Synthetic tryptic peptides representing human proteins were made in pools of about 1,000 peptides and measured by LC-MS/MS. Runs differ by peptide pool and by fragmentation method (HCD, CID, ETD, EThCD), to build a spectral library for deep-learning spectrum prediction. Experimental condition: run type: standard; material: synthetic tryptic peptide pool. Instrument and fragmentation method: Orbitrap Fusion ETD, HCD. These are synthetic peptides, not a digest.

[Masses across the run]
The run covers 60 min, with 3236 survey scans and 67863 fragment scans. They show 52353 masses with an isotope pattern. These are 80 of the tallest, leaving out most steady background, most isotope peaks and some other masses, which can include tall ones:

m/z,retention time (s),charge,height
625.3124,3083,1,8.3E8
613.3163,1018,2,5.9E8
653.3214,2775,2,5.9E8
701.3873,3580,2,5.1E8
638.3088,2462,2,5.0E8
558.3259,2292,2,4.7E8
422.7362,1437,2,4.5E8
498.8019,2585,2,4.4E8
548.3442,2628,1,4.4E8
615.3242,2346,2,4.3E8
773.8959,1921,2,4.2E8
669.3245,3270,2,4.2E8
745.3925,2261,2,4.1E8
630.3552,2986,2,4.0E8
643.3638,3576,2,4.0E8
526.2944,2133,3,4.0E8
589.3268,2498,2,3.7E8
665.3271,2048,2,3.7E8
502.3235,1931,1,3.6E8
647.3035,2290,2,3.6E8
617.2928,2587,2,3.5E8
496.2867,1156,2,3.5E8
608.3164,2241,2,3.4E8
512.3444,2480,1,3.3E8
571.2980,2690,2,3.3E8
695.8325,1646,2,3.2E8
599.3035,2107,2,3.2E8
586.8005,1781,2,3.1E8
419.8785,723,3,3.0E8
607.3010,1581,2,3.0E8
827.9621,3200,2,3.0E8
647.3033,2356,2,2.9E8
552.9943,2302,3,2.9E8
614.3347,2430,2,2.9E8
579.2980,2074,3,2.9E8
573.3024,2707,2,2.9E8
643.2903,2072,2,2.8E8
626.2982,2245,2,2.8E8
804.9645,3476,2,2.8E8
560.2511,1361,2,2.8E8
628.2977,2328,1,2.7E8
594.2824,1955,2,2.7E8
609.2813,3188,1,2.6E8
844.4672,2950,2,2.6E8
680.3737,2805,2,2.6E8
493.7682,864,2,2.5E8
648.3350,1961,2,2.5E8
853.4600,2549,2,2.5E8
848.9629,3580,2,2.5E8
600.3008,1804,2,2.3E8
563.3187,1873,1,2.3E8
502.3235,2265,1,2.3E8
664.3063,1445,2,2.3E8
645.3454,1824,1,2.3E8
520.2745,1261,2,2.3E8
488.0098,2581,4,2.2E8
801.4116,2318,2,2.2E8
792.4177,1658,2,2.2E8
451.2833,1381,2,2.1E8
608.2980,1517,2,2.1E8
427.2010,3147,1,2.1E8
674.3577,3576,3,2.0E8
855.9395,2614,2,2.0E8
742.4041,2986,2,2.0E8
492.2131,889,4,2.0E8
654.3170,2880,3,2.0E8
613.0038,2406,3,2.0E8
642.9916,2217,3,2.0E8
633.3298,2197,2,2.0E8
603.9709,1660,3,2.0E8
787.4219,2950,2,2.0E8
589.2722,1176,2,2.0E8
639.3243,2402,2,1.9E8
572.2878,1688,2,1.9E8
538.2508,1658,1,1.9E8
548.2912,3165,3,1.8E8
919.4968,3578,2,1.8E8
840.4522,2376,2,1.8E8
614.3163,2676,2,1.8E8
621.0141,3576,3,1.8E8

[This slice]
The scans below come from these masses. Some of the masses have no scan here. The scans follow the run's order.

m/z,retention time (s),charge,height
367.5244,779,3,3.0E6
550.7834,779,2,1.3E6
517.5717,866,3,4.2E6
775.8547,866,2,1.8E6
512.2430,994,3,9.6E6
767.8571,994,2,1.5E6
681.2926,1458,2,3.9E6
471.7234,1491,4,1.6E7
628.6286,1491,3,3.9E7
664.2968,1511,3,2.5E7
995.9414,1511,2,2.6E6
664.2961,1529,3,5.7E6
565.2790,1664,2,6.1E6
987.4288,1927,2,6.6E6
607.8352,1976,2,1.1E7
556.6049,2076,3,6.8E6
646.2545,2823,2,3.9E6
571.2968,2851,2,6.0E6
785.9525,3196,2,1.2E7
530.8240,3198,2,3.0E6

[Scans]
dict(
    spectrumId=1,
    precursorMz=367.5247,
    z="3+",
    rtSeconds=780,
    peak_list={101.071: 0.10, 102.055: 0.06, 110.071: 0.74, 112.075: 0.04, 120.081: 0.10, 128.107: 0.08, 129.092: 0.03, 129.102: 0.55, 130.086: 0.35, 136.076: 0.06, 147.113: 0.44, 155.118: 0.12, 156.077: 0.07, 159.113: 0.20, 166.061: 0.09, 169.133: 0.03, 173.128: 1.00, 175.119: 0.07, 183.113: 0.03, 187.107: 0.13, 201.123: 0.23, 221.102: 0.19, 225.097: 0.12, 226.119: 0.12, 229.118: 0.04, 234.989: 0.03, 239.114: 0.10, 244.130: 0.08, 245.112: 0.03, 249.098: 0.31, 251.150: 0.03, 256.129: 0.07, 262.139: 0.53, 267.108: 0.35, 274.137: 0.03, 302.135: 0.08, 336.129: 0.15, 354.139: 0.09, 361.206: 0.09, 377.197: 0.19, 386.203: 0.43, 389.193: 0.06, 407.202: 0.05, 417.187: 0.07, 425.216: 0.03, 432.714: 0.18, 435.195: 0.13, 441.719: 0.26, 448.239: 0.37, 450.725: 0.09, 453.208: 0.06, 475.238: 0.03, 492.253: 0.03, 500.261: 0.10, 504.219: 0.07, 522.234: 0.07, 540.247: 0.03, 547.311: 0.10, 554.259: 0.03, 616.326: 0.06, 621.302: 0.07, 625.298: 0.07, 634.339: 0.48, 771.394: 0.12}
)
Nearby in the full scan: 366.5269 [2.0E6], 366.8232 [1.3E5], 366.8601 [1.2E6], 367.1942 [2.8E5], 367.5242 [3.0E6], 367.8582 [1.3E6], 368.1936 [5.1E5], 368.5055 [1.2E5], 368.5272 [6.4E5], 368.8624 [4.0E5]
Assignments:
147.113	y1
262.139	y2
361.206	y3
448.239	y4
547.311	y5
634.339	y6
771.394	y7
386.203	y7++
450.725	y8++
500.261	y9++
201.123	b2
554.259	b5
129.102	y1-H2O
130.086	y1-NH3
244.130	y2-H2O
245.112	y2-NH3
616.326	y6-H2O
377.197	y7-H2O++
441.719	y8-H2O++
183.113	b2-H2O
173.128	a2
159.113	int. SV-CO
187.107	int. SV
225.097	int. HS
229.118	int. VE
239.114	int. EH-CO
249.098	int. EH-H2O
256.129	int. SVS-H2O
267.108	int. EH
274.137	int. SVS
302.135	int. SVD
336.129	int. EHS-H2O
354.139	int. EHS
453.208	int. VEHS
102.055	immonium E
110.071	immonium H
Putative IDs:
- TVEHSVSVDK, probability 99%

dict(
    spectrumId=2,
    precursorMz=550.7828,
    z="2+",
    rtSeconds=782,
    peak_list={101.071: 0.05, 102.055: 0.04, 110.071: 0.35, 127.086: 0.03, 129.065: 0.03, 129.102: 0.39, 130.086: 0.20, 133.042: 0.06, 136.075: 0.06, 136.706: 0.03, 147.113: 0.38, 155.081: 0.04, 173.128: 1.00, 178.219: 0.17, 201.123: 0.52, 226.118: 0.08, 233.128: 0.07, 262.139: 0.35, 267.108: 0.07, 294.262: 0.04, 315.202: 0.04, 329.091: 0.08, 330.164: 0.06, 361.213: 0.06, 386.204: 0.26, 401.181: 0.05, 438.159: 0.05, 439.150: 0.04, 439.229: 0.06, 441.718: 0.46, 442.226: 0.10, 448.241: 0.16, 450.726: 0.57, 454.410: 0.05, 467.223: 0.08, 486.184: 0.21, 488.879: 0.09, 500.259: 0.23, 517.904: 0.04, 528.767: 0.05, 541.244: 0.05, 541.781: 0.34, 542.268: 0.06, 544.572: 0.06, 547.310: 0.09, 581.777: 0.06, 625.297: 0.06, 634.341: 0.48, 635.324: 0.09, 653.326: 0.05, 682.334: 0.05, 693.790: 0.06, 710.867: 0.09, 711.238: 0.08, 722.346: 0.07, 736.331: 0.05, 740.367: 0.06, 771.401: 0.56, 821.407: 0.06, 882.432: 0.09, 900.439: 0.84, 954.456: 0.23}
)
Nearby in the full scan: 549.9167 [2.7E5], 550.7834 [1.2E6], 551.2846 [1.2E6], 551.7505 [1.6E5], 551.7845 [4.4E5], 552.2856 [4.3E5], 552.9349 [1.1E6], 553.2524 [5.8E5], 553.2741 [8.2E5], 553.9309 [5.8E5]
Same neutral mass as scan 1, at another charge and at about the same time. Shared peaks include scan 1's y3, y4, y5, y6, y7, y7++, y8++ and y9++.
Assignments:
147.113	y1
262.139	y2
361.213	y3
448.241	y4
547.310	y5
634.341	y6
771.401	y7
386.204	y7++
900.439	y8
450.726	y8++
500.259	y9++
201.123	b2
330.164	b3
467.223	b4
653.326	b6
740.367	b7
954.456	b9
129.102	y1-H2O
130.086	y1-NH3
882.432	y8-H2O
441.718	y8-H2O++
635.324	b6-H2O
722.346	b7-H2O
821.407	b8-H2O
173.128	a2
439.229	a4
541.781	parent-H2O++
542.268	parent-NH3++
267.108	int. EH
102.055	immonium E
110.071	immonium H
442.226	y8-H2O++ 13C
Putative IDs:
- TVEHSVSVDK, probability 99%

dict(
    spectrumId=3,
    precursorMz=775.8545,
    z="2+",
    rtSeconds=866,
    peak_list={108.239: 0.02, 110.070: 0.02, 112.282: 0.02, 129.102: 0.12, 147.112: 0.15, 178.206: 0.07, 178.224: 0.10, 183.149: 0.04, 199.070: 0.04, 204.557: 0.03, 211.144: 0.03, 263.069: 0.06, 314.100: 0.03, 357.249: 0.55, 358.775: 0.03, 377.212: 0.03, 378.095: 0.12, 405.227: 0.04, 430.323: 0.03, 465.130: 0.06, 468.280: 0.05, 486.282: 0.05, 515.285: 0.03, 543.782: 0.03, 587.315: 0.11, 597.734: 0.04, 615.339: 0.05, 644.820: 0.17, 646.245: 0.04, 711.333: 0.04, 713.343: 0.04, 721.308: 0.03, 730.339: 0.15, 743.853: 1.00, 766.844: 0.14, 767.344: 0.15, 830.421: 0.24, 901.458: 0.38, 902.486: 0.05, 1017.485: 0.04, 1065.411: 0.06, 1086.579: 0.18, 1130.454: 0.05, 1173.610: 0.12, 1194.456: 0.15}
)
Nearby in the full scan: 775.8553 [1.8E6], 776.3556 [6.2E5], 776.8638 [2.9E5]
Assignments:
147.112	y1
357.249	y3
615.339	y5
830.421	y7
901.458	y8
515.285	y9++
1086.579	y10
1173.610	y11
587.315	y11++
644.820	y12++
263.069	b2
378.095	b3
465.130	b4
1065.411	b10
1194.456	b11
597.734	b11++
129.102	y1-H2O
468.280	y4-H2O
199.070	b2-CH4SO
314.100	b3-CH4SO
1130.454	b11-CH4SO
743.853	parent-CH4SO++
766.844	parent-H2O++
767.344	parent-NH3++
183.149	int. PL-CO
211.144	int. PL
Putative IDs:
- M[Oxidation]DDSGKASQEEPLK, probability 99%

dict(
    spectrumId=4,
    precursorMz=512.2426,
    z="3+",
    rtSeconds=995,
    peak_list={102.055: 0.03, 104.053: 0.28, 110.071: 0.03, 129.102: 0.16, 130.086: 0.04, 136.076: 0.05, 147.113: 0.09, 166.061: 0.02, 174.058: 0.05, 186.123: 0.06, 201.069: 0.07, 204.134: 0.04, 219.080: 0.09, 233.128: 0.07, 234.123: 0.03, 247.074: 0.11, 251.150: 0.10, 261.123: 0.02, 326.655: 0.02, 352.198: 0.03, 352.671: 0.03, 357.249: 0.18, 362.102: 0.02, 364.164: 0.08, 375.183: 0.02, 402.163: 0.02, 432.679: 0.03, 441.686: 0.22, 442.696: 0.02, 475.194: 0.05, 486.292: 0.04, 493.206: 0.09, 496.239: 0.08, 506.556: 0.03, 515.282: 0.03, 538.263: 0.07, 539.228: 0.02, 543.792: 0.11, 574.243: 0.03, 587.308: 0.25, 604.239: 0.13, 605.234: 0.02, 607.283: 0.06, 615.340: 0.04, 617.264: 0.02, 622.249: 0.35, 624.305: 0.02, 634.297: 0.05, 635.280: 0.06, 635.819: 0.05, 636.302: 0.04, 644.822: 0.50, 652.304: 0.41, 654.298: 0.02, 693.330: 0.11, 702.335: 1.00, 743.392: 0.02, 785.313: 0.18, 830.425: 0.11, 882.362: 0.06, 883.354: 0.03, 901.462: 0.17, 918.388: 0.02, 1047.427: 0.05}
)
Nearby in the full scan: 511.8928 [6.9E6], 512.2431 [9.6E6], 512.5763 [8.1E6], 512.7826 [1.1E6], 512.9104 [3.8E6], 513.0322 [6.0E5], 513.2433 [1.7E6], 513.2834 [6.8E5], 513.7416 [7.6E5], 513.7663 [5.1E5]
Compared with scan 3, the neutral mass is about 15.99 Da lighter. Recurring here: scan 3's y1, y3, y5, y7, y8, y9++, y11++ and y12++. Shifted by that mass: scan 3's b2 to 247.074, b3 to 362.102.
Assignments:
147.113	y1
357.249	y3
486.292	y4
615.340	y5
743.392	y6
830.425	y7
901.462	y8
515.282	y9++
543.792	y10++
587.308	y11++
644.822	y12++
702.335	y13++
247.074	b2
362.102	b3
129.102	y1-H2O
130.086	y1-NH3
635.819	y12-H2O++
693.330	y13-H2O++
219.080	a2
186.123	int. GK
102.055	immonium E
104.053	immonium M
Putative IDs:
- MDDSGKASQEEPLK, probability 99%

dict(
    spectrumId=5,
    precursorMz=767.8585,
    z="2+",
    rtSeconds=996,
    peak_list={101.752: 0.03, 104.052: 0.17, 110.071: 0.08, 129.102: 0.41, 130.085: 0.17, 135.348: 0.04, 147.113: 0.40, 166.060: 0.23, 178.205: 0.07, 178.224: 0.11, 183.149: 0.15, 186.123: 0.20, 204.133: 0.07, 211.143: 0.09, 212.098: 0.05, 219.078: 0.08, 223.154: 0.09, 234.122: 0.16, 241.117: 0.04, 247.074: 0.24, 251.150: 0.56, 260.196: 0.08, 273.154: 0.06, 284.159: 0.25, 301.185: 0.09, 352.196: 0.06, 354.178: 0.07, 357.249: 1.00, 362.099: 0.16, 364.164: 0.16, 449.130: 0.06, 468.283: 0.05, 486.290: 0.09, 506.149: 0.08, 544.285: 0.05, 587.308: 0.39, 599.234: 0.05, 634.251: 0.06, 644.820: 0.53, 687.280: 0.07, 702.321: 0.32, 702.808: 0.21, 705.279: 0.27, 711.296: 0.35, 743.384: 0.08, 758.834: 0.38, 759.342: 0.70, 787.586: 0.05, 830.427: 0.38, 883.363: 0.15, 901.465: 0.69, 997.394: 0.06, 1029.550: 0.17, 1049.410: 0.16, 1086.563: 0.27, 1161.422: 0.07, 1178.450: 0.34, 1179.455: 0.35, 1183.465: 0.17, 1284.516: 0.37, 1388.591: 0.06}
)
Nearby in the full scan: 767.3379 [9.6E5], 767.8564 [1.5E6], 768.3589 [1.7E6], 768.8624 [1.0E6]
The same neutral mass as scan 4, at another charge and at about the same time. The peaks in common include scan 4's y3, y4, y6, y7, y8, y11++, y12++ and y13++.
Assignments:
147.113	y1
260.196	y2
357.249	y3
486.290	y4
743.384	y6
830.427	y7
901.465	y8
1029.550	y9
1086.563	y10
587.308	y11++
644.820	y12++
702.321	y13++
247.074	b2
362.099	b3
449.130	b4
506.149	b5
634.251	b6
705.279	b7
1049.410	b10
1178.450	b11
1388.591	b13
129.102	y1-H2O
130.085	y1-NH3
468.283	y4-H2O
687.280	b7-H2O
1161.422	b11-NH3
219.078	a2
758.834	parent-H2O++
759.342	parent-NH3++
183.149	int. PL-CO
186.123	int. GK
211.143	int. PL
273.154	int. SGK
104.052	immonium M
1179.455	b11 13C
Putative IDs:
- MDDSGKASQEEPLK, probability 99%

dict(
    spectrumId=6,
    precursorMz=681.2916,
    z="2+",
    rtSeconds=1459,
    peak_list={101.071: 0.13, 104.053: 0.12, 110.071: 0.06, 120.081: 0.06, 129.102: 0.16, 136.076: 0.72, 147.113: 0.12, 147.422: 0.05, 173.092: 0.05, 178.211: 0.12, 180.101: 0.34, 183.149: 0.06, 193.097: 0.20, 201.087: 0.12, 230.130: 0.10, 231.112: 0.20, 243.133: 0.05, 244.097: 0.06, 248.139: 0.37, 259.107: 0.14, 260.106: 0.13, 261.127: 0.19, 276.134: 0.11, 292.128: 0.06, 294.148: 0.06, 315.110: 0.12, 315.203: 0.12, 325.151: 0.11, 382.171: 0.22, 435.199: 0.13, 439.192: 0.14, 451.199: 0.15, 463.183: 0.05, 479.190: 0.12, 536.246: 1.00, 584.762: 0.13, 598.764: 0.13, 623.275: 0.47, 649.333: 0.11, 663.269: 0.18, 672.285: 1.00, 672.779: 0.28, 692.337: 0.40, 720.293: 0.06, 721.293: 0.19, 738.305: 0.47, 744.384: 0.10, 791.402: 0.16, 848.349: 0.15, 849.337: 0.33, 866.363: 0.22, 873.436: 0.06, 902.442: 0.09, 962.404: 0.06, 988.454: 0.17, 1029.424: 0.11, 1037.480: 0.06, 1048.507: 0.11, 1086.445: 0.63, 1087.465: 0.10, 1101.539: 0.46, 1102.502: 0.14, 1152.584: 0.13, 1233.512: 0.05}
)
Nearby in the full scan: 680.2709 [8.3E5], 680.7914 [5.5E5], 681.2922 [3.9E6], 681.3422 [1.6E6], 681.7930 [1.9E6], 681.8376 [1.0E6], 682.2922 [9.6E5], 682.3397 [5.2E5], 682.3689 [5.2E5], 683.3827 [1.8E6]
Assignments:
382.171	y3
439.192	y4
536.246	y5
623.275	y6
738.305	y7
866.363	y8
1029.424	y9
1086.445	y10
1233.512	y11
276.134	b2
720.293	y7-H2O
848.349	y8-H2O
849.337	y8-NH3
259.107	b2-NH3
479.190	b4-NH3
721.293	b6-H2O
962.404	b9-H2O
598.764	b11-H2O++
101.071	a1
248.139	a2
672.285	parent-H2O++
672.779	parent-NH3++
244.097	int. QD
292.128	int. YQ
110.071	immonium H
120.081	immonium F
136.076	immonium Y
1087.465	y10 13C
Putative IDs:
- QFGYQDSPGPHE, probability 99%

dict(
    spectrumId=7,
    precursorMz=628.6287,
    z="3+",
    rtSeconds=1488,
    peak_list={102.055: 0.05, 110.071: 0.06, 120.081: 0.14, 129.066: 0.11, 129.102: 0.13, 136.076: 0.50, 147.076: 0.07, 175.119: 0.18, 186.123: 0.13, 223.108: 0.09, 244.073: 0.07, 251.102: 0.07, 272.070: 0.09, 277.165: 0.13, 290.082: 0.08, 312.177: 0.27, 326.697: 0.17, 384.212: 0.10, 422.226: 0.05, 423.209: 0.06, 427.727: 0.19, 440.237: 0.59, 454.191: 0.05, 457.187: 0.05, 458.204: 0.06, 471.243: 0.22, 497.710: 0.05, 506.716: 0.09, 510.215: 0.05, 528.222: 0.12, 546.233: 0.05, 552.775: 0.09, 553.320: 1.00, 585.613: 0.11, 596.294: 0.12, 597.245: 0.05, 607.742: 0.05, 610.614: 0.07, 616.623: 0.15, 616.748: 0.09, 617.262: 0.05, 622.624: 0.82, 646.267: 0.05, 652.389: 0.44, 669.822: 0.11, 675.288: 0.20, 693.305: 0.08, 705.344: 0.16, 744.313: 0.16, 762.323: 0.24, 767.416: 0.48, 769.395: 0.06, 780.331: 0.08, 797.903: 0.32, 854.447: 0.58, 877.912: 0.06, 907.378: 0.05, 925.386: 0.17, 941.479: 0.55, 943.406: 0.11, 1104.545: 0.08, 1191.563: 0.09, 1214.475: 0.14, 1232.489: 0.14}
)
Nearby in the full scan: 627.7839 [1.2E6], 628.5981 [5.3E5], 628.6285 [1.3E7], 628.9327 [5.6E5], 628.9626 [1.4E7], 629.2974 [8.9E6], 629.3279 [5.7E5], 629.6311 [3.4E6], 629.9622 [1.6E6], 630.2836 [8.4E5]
Assignments:
175.119	y1
312.177	y2
440.237	y3
553.320	y4
277.165	y4++
652.389	y5
326.697	y5++
767.416	y6
384.212	y6++
854.447	y7
427.727	y7++
941.479	y8
471.243	y8++
1104.545	y9
552.775	y9++
1191.563	y10
596.294	y10++
669.822	y11++
705.344	y12++
769.395	y13++
797.903	y14++
877.912	y15++
585.613	y15+++
290.082	b2
546.233	b5
693.305	b6
780.331	b7
943.406	b8
1232.489	b11
616.748	b11++
422.226	y3-H2O
423.209	y3-NH3
272.070	b2-H2O
457.187	b4-H2O
528.222	b5-H2O
675.288	b6-H2O
762.323	b7-H2O
925.386	b8-H2O
506.716	b9-H2O++
1214.475	b11-H2O
607.742	b11-H2O++
102.055	a1
622.624	parent-H2O+++
186.123	int. GK
223.108	int. SY-CO
251.102	int. SY
110.071	immonium H
120.081	immonium F
136.076	immonium Y
Putative IDs:
- EC[Carbamidomethyl]GKAFSYSSDVIQHR, probability 99%

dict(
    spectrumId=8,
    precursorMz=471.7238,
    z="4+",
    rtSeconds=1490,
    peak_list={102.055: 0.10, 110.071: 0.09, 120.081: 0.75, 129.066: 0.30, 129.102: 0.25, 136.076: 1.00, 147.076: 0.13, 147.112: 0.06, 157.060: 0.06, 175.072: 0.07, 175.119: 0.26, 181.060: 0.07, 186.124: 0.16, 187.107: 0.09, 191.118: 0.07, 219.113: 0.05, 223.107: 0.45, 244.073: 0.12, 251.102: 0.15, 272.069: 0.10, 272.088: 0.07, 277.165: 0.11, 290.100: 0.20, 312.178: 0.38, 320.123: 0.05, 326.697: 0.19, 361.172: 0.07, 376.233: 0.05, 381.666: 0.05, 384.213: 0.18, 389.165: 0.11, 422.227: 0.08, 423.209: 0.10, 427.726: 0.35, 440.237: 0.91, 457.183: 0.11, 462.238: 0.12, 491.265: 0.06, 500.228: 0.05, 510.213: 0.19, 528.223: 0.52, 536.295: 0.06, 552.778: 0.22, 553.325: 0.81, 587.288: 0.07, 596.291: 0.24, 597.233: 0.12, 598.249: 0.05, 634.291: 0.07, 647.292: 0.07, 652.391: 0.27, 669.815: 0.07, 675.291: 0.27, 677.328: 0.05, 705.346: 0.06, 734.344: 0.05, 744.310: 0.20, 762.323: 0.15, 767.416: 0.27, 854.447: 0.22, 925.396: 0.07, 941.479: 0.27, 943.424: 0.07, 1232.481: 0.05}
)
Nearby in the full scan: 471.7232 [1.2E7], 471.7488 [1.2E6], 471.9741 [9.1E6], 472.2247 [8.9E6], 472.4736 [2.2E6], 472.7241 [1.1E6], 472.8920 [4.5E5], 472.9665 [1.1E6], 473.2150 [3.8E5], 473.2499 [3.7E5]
Same neutral mass as scan 7, in a different charge state and at about the same time. Shared peaks include scan 7's y6++, y7, y7++, y8, y9++, y10++, y11++ and y12++.
Assignments:
175.119	y1
312.178	y2
440.237	y3
553.325	y4
277.165	y4++
652.391	y5
326.697	y5++
767.416	y6
384.213	y6++
854.447	y7
427.726	y7++
941.479	y8
552.778	y9++
596.291	y10++
669.815	y11++
705.346	y12++
1232.481	b11
422.227	y3-H2O
423.209	y3-NH3
536.295	y4-NH3
462.238	y8-H2O++
587.288	y10-H2O++
272.069	b2-H2O
457.183	b4-H2O
528.223	b5-H2O
675.291	b6-H2O
762.323	b7-H2O
381.666	b7-H2O++
925.396	b8-H2O
102.055	a1
147.076	int. SS-CO
157.060	int. SS-H2O
175.072	int. SS
186.124	int. GK
191.118	int. AF-CO
219.113	int. AF
223.107	int. SY-CO
251.102	int. SY
272.088	int. SSD-H2O
290.100	int. SSD
389.165	int. SSDV
110.071	immonium H
120.081	immonium F
136.076	immonium Y
Putative IDs:
- EC[Carbamidomethyl]GKAFSYSSDVIQHR, probability 99%

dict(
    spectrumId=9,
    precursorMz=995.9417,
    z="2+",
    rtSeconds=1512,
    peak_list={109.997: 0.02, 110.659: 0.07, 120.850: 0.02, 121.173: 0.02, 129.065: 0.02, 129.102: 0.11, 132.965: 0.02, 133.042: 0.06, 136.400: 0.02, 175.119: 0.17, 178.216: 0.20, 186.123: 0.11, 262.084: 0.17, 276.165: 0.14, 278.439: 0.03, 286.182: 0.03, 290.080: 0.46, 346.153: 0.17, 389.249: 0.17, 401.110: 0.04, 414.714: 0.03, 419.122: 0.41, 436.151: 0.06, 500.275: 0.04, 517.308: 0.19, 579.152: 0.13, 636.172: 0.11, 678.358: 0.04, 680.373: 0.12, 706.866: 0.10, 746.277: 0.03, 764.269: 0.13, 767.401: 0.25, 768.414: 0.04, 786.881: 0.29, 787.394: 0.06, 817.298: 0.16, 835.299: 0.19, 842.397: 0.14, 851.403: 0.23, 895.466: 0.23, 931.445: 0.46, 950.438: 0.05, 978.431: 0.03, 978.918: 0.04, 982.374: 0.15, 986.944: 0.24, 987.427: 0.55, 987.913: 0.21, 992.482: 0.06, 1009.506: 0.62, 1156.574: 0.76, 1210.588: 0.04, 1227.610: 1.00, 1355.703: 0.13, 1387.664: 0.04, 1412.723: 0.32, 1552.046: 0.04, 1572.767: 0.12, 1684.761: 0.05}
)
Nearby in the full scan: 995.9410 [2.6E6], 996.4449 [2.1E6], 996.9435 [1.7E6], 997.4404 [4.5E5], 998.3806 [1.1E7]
Assignments:
175.119	y1
276.165	y2
389.249	y3
517.308	y4
680.373	y5
767.401	y6
895.466	y7
1009.506	y8
1156.574	y9
1227.610	y10
1355.703	y11
678.358	y11++
1412.723	y12
706.866	y12++
1572.767	y13
786.881	y13++
851.403	y14++
290.080	b2
419.122	b3
579.152	b4
636.172	b5
764.269	b6
835.299	b7
982.374	b8
992.482	y8-NH3
1210.588	y10-NH3
1684.761	y14-NH3
842.397	y14-H2O++
401.110	b3-H2O
817.298	b7-H2O
133.042	a1
262.084	a2
987.427	parent-NH3++
186.123	int. GK
346.153	int. C[Carbamidomethyl]GK
768.414	y6 13C
787.394	y13++ 13C
987.913	parent-NH3++ 13C
Putative IDs:
- C[Carbamidomethyl]EEC[Carbamidomethyl]GKAFNQSYQLTR, probability 99%

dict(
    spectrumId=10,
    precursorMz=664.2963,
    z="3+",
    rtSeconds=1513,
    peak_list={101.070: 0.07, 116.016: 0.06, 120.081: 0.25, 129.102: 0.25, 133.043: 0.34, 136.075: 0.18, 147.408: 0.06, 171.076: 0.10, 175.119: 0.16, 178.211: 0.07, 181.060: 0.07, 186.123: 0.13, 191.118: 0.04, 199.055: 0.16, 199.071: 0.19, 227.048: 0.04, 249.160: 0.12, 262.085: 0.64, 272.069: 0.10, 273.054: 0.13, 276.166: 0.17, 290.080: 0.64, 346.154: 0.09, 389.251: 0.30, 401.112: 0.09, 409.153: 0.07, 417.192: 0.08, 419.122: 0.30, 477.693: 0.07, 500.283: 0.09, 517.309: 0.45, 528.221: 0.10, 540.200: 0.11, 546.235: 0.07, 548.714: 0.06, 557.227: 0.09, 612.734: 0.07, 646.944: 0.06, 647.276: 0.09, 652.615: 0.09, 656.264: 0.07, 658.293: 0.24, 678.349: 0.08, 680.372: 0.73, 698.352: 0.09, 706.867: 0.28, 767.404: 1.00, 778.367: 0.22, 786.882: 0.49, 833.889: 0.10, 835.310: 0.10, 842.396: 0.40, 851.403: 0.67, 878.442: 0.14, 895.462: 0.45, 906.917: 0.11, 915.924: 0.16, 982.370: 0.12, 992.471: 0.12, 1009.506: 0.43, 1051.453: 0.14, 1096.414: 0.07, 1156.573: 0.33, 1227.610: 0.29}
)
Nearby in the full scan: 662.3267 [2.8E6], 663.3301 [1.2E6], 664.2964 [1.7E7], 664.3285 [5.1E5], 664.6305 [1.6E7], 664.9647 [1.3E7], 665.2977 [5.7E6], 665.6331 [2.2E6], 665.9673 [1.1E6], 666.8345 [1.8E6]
Same neutral mass as scan 9, in a different charge state and at about the same time. Recurring here: scan 9's y7, y8, y9, y10, y11++, y12++, y13++ and y14++.
Assignments:
175.119	y1
276.166	y2
389.251	y3
517.309	y4
680.372	y5
767.404	y6
895.462	y7
1009.506	y8
1156.573	y9
1227.610	y10
678.349	y11++
706.867	y12++
786.882	y13++
851.403	y14++
915.924	y15++
290.080	b2
419.122	b3
835.310	b7
982.370	b8
1096.414	b9
548.714	b9++
656.264	b11++
186.123	y3-H2O++
500.283	y4-NH3
878.442	y7-NH3
992.471	y8-NH3
698.352	y12-NH3++
778.367	y13-NH3++
842.396	y14-H2O++
906.917	y15-H2O++
272.069	b2-H2O
401.112	b3-H2O
409.153	b7-H2O++
540.200	b9-NH3++
133.043	a1
262.085	a2
658.293	parent-H2O+++
346.154	int. C[Carbamidomethyl]GK
417.192	int. C[Carbamidomethyl]GKA
101.070	immonium Q
120.081	immonium F
136.075	immonium Y
Putative IDs:
- C[Carbamidomethyl]EEC[Carbamidomethyl]GKAFNQSYQLTR, probability 99%

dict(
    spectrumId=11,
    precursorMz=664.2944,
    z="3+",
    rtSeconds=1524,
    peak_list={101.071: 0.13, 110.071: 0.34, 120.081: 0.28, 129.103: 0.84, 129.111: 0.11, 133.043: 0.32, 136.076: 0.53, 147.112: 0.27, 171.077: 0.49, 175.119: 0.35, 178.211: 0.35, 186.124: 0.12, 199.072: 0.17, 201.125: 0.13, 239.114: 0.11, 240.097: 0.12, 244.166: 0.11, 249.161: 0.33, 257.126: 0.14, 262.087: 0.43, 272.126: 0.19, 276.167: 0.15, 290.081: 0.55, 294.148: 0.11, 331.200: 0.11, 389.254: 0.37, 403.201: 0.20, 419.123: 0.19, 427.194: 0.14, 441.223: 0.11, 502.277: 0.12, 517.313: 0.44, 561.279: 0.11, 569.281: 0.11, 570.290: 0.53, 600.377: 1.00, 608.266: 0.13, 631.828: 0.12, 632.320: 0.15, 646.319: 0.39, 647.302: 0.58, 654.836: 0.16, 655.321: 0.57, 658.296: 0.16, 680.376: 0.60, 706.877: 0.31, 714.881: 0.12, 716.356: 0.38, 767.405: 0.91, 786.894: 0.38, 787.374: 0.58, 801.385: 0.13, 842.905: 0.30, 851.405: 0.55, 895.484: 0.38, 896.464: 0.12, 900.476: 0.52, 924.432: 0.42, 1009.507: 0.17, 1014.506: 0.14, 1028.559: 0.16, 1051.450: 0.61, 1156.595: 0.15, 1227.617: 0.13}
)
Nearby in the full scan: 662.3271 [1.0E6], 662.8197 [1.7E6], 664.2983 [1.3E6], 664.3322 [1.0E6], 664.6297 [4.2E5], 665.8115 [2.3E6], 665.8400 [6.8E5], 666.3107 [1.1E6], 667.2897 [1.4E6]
Same precursor as scan 10 and at about the same time. Recurring here: scan 10's y5, y6, y8, y9, y10, y12++, y13++ and y14++.
Assignments:
175.119	y1
276.167	y2
389.254	y3
517.313	y4
680.376	y5
767.405	y6
895.484	y7
1009.507	y8
1156.595	y9
1227.617	y10
706.877	y12++
786.894	y13++
851.405	y14++
290.081	b2
419.123	b3
186.124	y3-H2O++
570.290	y9-NH3++
842.905	y14-NH3++
133.043	a1
262.087	a2
658.296	parent-H2O+++
101.071	immonium Q
120.081	immonium F
129.111	immonium R
136.076	immonium Y
Putative IDs:
- C[Carbamidomethyl]EEC[Carbamidomethyl]GKAFNQSYQLTR, probability 99%

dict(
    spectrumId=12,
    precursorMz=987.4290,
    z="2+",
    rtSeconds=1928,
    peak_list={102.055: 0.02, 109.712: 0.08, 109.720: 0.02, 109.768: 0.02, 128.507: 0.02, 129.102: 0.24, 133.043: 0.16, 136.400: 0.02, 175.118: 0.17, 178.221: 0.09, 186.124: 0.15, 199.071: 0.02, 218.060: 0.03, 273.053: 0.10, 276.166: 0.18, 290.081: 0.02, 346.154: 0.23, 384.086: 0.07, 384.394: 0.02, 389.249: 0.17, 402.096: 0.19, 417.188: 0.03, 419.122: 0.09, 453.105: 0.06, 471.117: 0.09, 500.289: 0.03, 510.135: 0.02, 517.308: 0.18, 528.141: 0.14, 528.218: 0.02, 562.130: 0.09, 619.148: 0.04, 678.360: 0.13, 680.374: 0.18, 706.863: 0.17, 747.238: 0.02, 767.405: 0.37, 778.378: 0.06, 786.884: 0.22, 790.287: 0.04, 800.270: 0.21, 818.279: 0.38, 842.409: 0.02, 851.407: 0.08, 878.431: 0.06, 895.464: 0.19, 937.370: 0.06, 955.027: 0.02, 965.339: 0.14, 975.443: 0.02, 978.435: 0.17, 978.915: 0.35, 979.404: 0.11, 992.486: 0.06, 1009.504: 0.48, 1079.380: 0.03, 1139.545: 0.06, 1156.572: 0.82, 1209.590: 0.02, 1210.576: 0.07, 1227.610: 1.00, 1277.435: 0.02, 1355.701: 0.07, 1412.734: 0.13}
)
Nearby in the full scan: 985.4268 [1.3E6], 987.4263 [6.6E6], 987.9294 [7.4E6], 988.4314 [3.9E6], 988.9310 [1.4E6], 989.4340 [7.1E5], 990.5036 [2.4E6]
Relative to scan 11, this peptide measures about 17.02 Da lighter. Shared peaks include scan 11's y6, y7, y8, y9, y10, y12++, y13++ and y14++. Moved by the same mass: that scan's b3 to 402.096.
Assignments:
175.118	y1
276.166	y2
389.249	y3
517.308	y4
680.374	y5
767.405	y6
895.464	y7
1009.504	y8
1156.572	y9
1227.610	y10
1355.701	y11
678.360	y11++
1412.734	y12
706.863	y12++
786.884	y13++
851.407	y14++
273.053	b2
402.096	b3
562.130	b4
619.148	b5
747.238	b6
818.279	b7
965.339	b8
1079.380	b9
500.289	y4-NH3
878.431	y7-NH3
992.486	y8-NH3
1139.545	y9-NH3
1209.590	y10-H2O
1210.576	y10-NH3
778.378	y13-NH3++
842.409	y14-H2O++
384.086	b3-H2O
800.270	b7-H2O
1277.435	b11-NH3
790.287	a7
978.435	parent-H2O++
978.915	parent-NH3++
186.124	int. GK
218.060	int. C[Carbamidomethyl]G
290.081	int. EC[Carbamidomethyl]
346.154	int. C[Carbamidomethyl]GK
417.188	int. C[Carbamidomethyl]GKA
419.122	int. EEC[Carbamidomethyl]
102.055	immonium E
133.043	immonium C(cam)
979.404	parent-NH3++ 13C
Putative IDs:
- C[Pyro-carbamidomethyl]EEC[Carbamidomethyl]GKAFNQSYQLTR, probability 75%
- something unlisted, probability 25%

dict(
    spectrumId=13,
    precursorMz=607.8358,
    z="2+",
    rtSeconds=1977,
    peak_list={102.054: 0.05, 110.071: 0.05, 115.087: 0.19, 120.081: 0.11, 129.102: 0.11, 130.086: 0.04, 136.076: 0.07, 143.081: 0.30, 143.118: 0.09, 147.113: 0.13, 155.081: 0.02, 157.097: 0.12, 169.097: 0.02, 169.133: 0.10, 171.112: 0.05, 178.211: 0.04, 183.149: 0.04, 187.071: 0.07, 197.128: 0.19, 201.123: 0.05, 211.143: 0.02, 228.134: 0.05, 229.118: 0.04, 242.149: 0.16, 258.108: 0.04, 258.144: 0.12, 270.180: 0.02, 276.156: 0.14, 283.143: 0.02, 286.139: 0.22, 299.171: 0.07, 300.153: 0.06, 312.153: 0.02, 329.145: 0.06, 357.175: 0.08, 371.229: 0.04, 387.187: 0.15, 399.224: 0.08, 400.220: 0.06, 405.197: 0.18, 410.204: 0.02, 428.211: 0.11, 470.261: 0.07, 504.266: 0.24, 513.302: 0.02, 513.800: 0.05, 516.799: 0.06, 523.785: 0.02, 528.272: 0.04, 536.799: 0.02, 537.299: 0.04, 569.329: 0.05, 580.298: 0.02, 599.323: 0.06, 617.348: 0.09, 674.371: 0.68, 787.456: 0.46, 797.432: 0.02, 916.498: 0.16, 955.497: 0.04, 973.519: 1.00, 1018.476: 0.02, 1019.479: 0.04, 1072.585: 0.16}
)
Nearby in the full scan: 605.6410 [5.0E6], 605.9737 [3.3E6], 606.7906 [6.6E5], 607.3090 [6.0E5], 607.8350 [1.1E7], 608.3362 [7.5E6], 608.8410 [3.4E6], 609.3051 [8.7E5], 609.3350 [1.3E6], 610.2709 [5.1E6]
Assignments:
147.113	y1
276.156	y2
405.197	y3
504.266	y4
617.348	y5
674.371	y6
787.456	y7
916.498	y8
973.519	y9
1072.585	y10
536.799	y10++
143.081	b2
242.149	b3
299.171	b4
428.211	b5
129.102	y1-H2O
130.086	y1-NH3
258.144	y2-H2O
387.187	y3-H2O
410.204	b5-H2O
115.087	a2
400.220	a5
599.323	parent-NH3++
143.118	int. AV-CO
157.097	int. VG
171.112	int. AV
187.071	int. GE
201.123	int. VE-CO
228.134	int. AVG
229.118	int. VE
270.180	int. GLV
286.139	int. VGE
300.153	int. GEI
357.175	int. AVGE
399.224	int. VGEI
102.054	immonium E
Putative IDs:
- AAVGEIGLVEEK, probability 99%

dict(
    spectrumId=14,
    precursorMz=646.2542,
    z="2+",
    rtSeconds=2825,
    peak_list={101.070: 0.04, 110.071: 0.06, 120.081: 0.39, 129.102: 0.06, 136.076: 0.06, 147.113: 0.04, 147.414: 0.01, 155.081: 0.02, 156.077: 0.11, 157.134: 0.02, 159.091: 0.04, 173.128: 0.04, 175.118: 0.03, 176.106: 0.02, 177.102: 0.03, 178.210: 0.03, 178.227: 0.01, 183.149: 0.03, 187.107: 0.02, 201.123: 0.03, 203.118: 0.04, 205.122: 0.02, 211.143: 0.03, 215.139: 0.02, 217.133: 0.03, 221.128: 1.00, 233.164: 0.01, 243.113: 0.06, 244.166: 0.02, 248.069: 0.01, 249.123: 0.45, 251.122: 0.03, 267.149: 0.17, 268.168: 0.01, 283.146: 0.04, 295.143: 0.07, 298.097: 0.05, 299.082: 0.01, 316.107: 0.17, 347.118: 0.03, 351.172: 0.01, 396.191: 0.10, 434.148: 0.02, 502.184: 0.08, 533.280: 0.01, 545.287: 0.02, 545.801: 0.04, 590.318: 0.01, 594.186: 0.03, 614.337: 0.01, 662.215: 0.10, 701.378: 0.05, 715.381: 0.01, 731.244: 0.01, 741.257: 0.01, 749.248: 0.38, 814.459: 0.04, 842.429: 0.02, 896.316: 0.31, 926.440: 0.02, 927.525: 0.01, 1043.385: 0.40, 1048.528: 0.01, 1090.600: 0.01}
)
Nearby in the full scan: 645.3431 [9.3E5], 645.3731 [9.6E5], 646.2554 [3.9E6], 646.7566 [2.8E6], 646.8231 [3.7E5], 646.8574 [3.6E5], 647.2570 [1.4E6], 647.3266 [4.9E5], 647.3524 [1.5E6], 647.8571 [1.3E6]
Assignments:
156.077	y1
316.107	y2
502.184	y3
662.215	y4
749.248	y5
896.316	y6
1043.385	y7
249.123	b2
396.191	b3
298.097	y2-H2O
731.244	y5-H2O
221.128	a2
248.069	int. SC[Carbamidomethyl]
267.149	int. FF-CO
295.143	int. FF
347.118	int. C[Carbamidomethyl]W
434.148	int. SC[Carbamidomethyl]W
594.186	int. SC[Carbamidomethyl]WC[Carbamidomethyl]
110.071	immonium H
120.081	immonium F
159.091	immonium W
Putative IDs:
- TFFFSC[Carbamidomethyl]WC[Carbamidomethyl]H, probability 99%

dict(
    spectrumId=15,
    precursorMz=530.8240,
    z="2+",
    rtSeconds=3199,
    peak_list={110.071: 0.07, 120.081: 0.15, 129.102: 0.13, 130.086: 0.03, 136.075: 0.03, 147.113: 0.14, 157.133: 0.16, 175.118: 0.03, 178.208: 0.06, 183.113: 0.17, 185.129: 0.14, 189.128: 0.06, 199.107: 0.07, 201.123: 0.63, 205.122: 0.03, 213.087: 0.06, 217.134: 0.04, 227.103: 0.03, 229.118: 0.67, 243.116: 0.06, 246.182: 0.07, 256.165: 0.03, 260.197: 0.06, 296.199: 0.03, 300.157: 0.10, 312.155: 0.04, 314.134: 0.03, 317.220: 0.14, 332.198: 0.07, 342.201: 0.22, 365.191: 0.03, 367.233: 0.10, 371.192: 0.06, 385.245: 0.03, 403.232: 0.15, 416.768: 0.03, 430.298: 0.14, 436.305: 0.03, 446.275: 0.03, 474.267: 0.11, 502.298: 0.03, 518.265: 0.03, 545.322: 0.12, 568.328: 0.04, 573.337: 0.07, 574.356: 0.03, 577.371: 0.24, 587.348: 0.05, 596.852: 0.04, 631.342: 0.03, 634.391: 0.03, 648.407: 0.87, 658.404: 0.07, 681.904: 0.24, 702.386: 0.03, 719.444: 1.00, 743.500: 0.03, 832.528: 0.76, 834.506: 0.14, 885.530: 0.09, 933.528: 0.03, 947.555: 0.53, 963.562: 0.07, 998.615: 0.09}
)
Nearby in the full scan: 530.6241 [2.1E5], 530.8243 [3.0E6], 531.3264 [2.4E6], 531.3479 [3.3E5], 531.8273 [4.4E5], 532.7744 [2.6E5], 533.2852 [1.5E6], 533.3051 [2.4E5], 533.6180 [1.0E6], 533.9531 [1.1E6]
Assignments:
147.113	y1
246.182	y2
317.220	y3
430.298	y4
577.371	y5
648.407	y6
719.444	y7
832.528	y8
416.768	y8++
947.555	y9
229.118	b2
342.201	b3
631.342	b6
129.102	y1-H2O
130.086	y1-NH3
201.123	a2
157.133	int. LA-CO
185.129	int. LA
256.165	int. LAA
300.157	int. DLA
332.198	int. AFL
371.192	int. DLAA
403.232	int. LAAF
120.081	immonium F
Putative IDs:
- LDLAAFLAVK, probability 99%

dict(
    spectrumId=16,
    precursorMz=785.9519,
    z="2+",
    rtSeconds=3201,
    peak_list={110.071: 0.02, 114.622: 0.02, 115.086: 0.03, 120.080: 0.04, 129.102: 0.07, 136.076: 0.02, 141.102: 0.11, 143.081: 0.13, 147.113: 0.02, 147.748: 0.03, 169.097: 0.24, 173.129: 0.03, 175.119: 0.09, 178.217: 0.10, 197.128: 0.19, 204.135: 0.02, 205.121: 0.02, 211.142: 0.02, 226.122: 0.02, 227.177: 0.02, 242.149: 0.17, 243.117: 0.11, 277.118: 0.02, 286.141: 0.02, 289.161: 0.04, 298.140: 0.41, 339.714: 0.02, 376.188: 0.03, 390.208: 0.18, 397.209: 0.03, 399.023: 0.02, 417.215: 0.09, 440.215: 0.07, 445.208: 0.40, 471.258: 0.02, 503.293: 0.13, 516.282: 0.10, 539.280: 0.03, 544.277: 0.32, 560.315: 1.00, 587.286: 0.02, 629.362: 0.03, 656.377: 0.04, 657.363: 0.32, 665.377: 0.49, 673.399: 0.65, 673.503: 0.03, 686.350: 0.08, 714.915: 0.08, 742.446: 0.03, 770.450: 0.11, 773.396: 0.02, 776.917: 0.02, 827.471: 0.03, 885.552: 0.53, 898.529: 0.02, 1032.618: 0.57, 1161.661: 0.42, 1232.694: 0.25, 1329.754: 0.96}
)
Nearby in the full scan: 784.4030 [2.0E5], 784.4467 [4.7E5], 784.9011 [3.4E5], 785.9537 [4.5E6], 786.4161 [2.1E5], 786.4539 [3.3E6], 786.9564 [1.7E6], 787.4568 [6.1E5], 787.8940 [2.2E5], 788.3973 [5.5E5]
Assignments:
175.119	y1
289.161	y2
390.208	y3
503.293	y4
560.315	y5
673.399	y6
885.552	y8
1032.618	y9
1161.661	y10
1232.694	y11
1329.754	y12
665.377	y12++
242.149	b3
539.280	b6
686.350	b7
656.377	y6-NH3
141.102	int. AP-CO
169.097	int. AP
227.177	int. LL
277.118	int. EF
298.140	int. PAE
376.188	int. EFV
445.208	int. PAEF
544.277	int. PAEFV
657.363	int. PAEFVL
120.080	immonium F
Putative IDs:
- AVAPAEFVLLGITNR, probability 95%
- AAVPAEFVLLGITNR, probability 5%
Two adjacent residues could be the other way round.

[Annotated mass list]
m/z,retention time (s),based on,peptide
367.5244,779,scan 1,TVEHSVSVDK
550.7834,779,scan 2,TVEHSVSVDK
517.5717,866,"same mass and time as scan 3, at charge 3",M[Oxidation]DDSGKASQEEPLK
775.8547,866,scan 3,M[Oxidation]DDSGKASQEEPLK
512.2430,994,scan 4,MDDSGKASQEEPLK
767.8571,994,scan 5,MDDSGKASQEEPLK
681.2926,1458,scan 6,QFGYQDSPGPHE
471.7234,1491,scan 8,EC[Carbamidomethyl]GKAFSYSSDVIQHR
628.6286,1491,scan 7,EC[Carbamidomethyl]GKAFSYSSDVIQHR
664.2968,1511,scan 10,C[Carbamidomethyl]EEC[Carbamidomethyl]GKAFNQSYQLTR
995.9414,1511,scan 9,C[Carbamidomethyl]EEC[Carbamidomethyl]GKAFNQSYQLTR
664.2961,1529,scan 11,C[Carbamidomethyl]EEC[Carbamidomethyl]GKAFNQSYQLTR
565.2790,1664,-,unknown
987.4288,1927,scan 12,C[Pyro-carbamidomethyl]EEC[Carbamidomethyl]GKAFNQSYQLTR (uncertain)
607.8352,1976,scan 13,AAVGEIGLVEEK
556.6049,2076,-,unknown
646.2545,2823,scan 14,TFFFSC[Carbamidomethyl]WC[Carbamidomethyl]H
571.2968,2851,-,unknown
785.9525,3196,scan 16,AVAPAEFVLLGITNR
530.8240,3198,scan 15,LDLAAFLAVK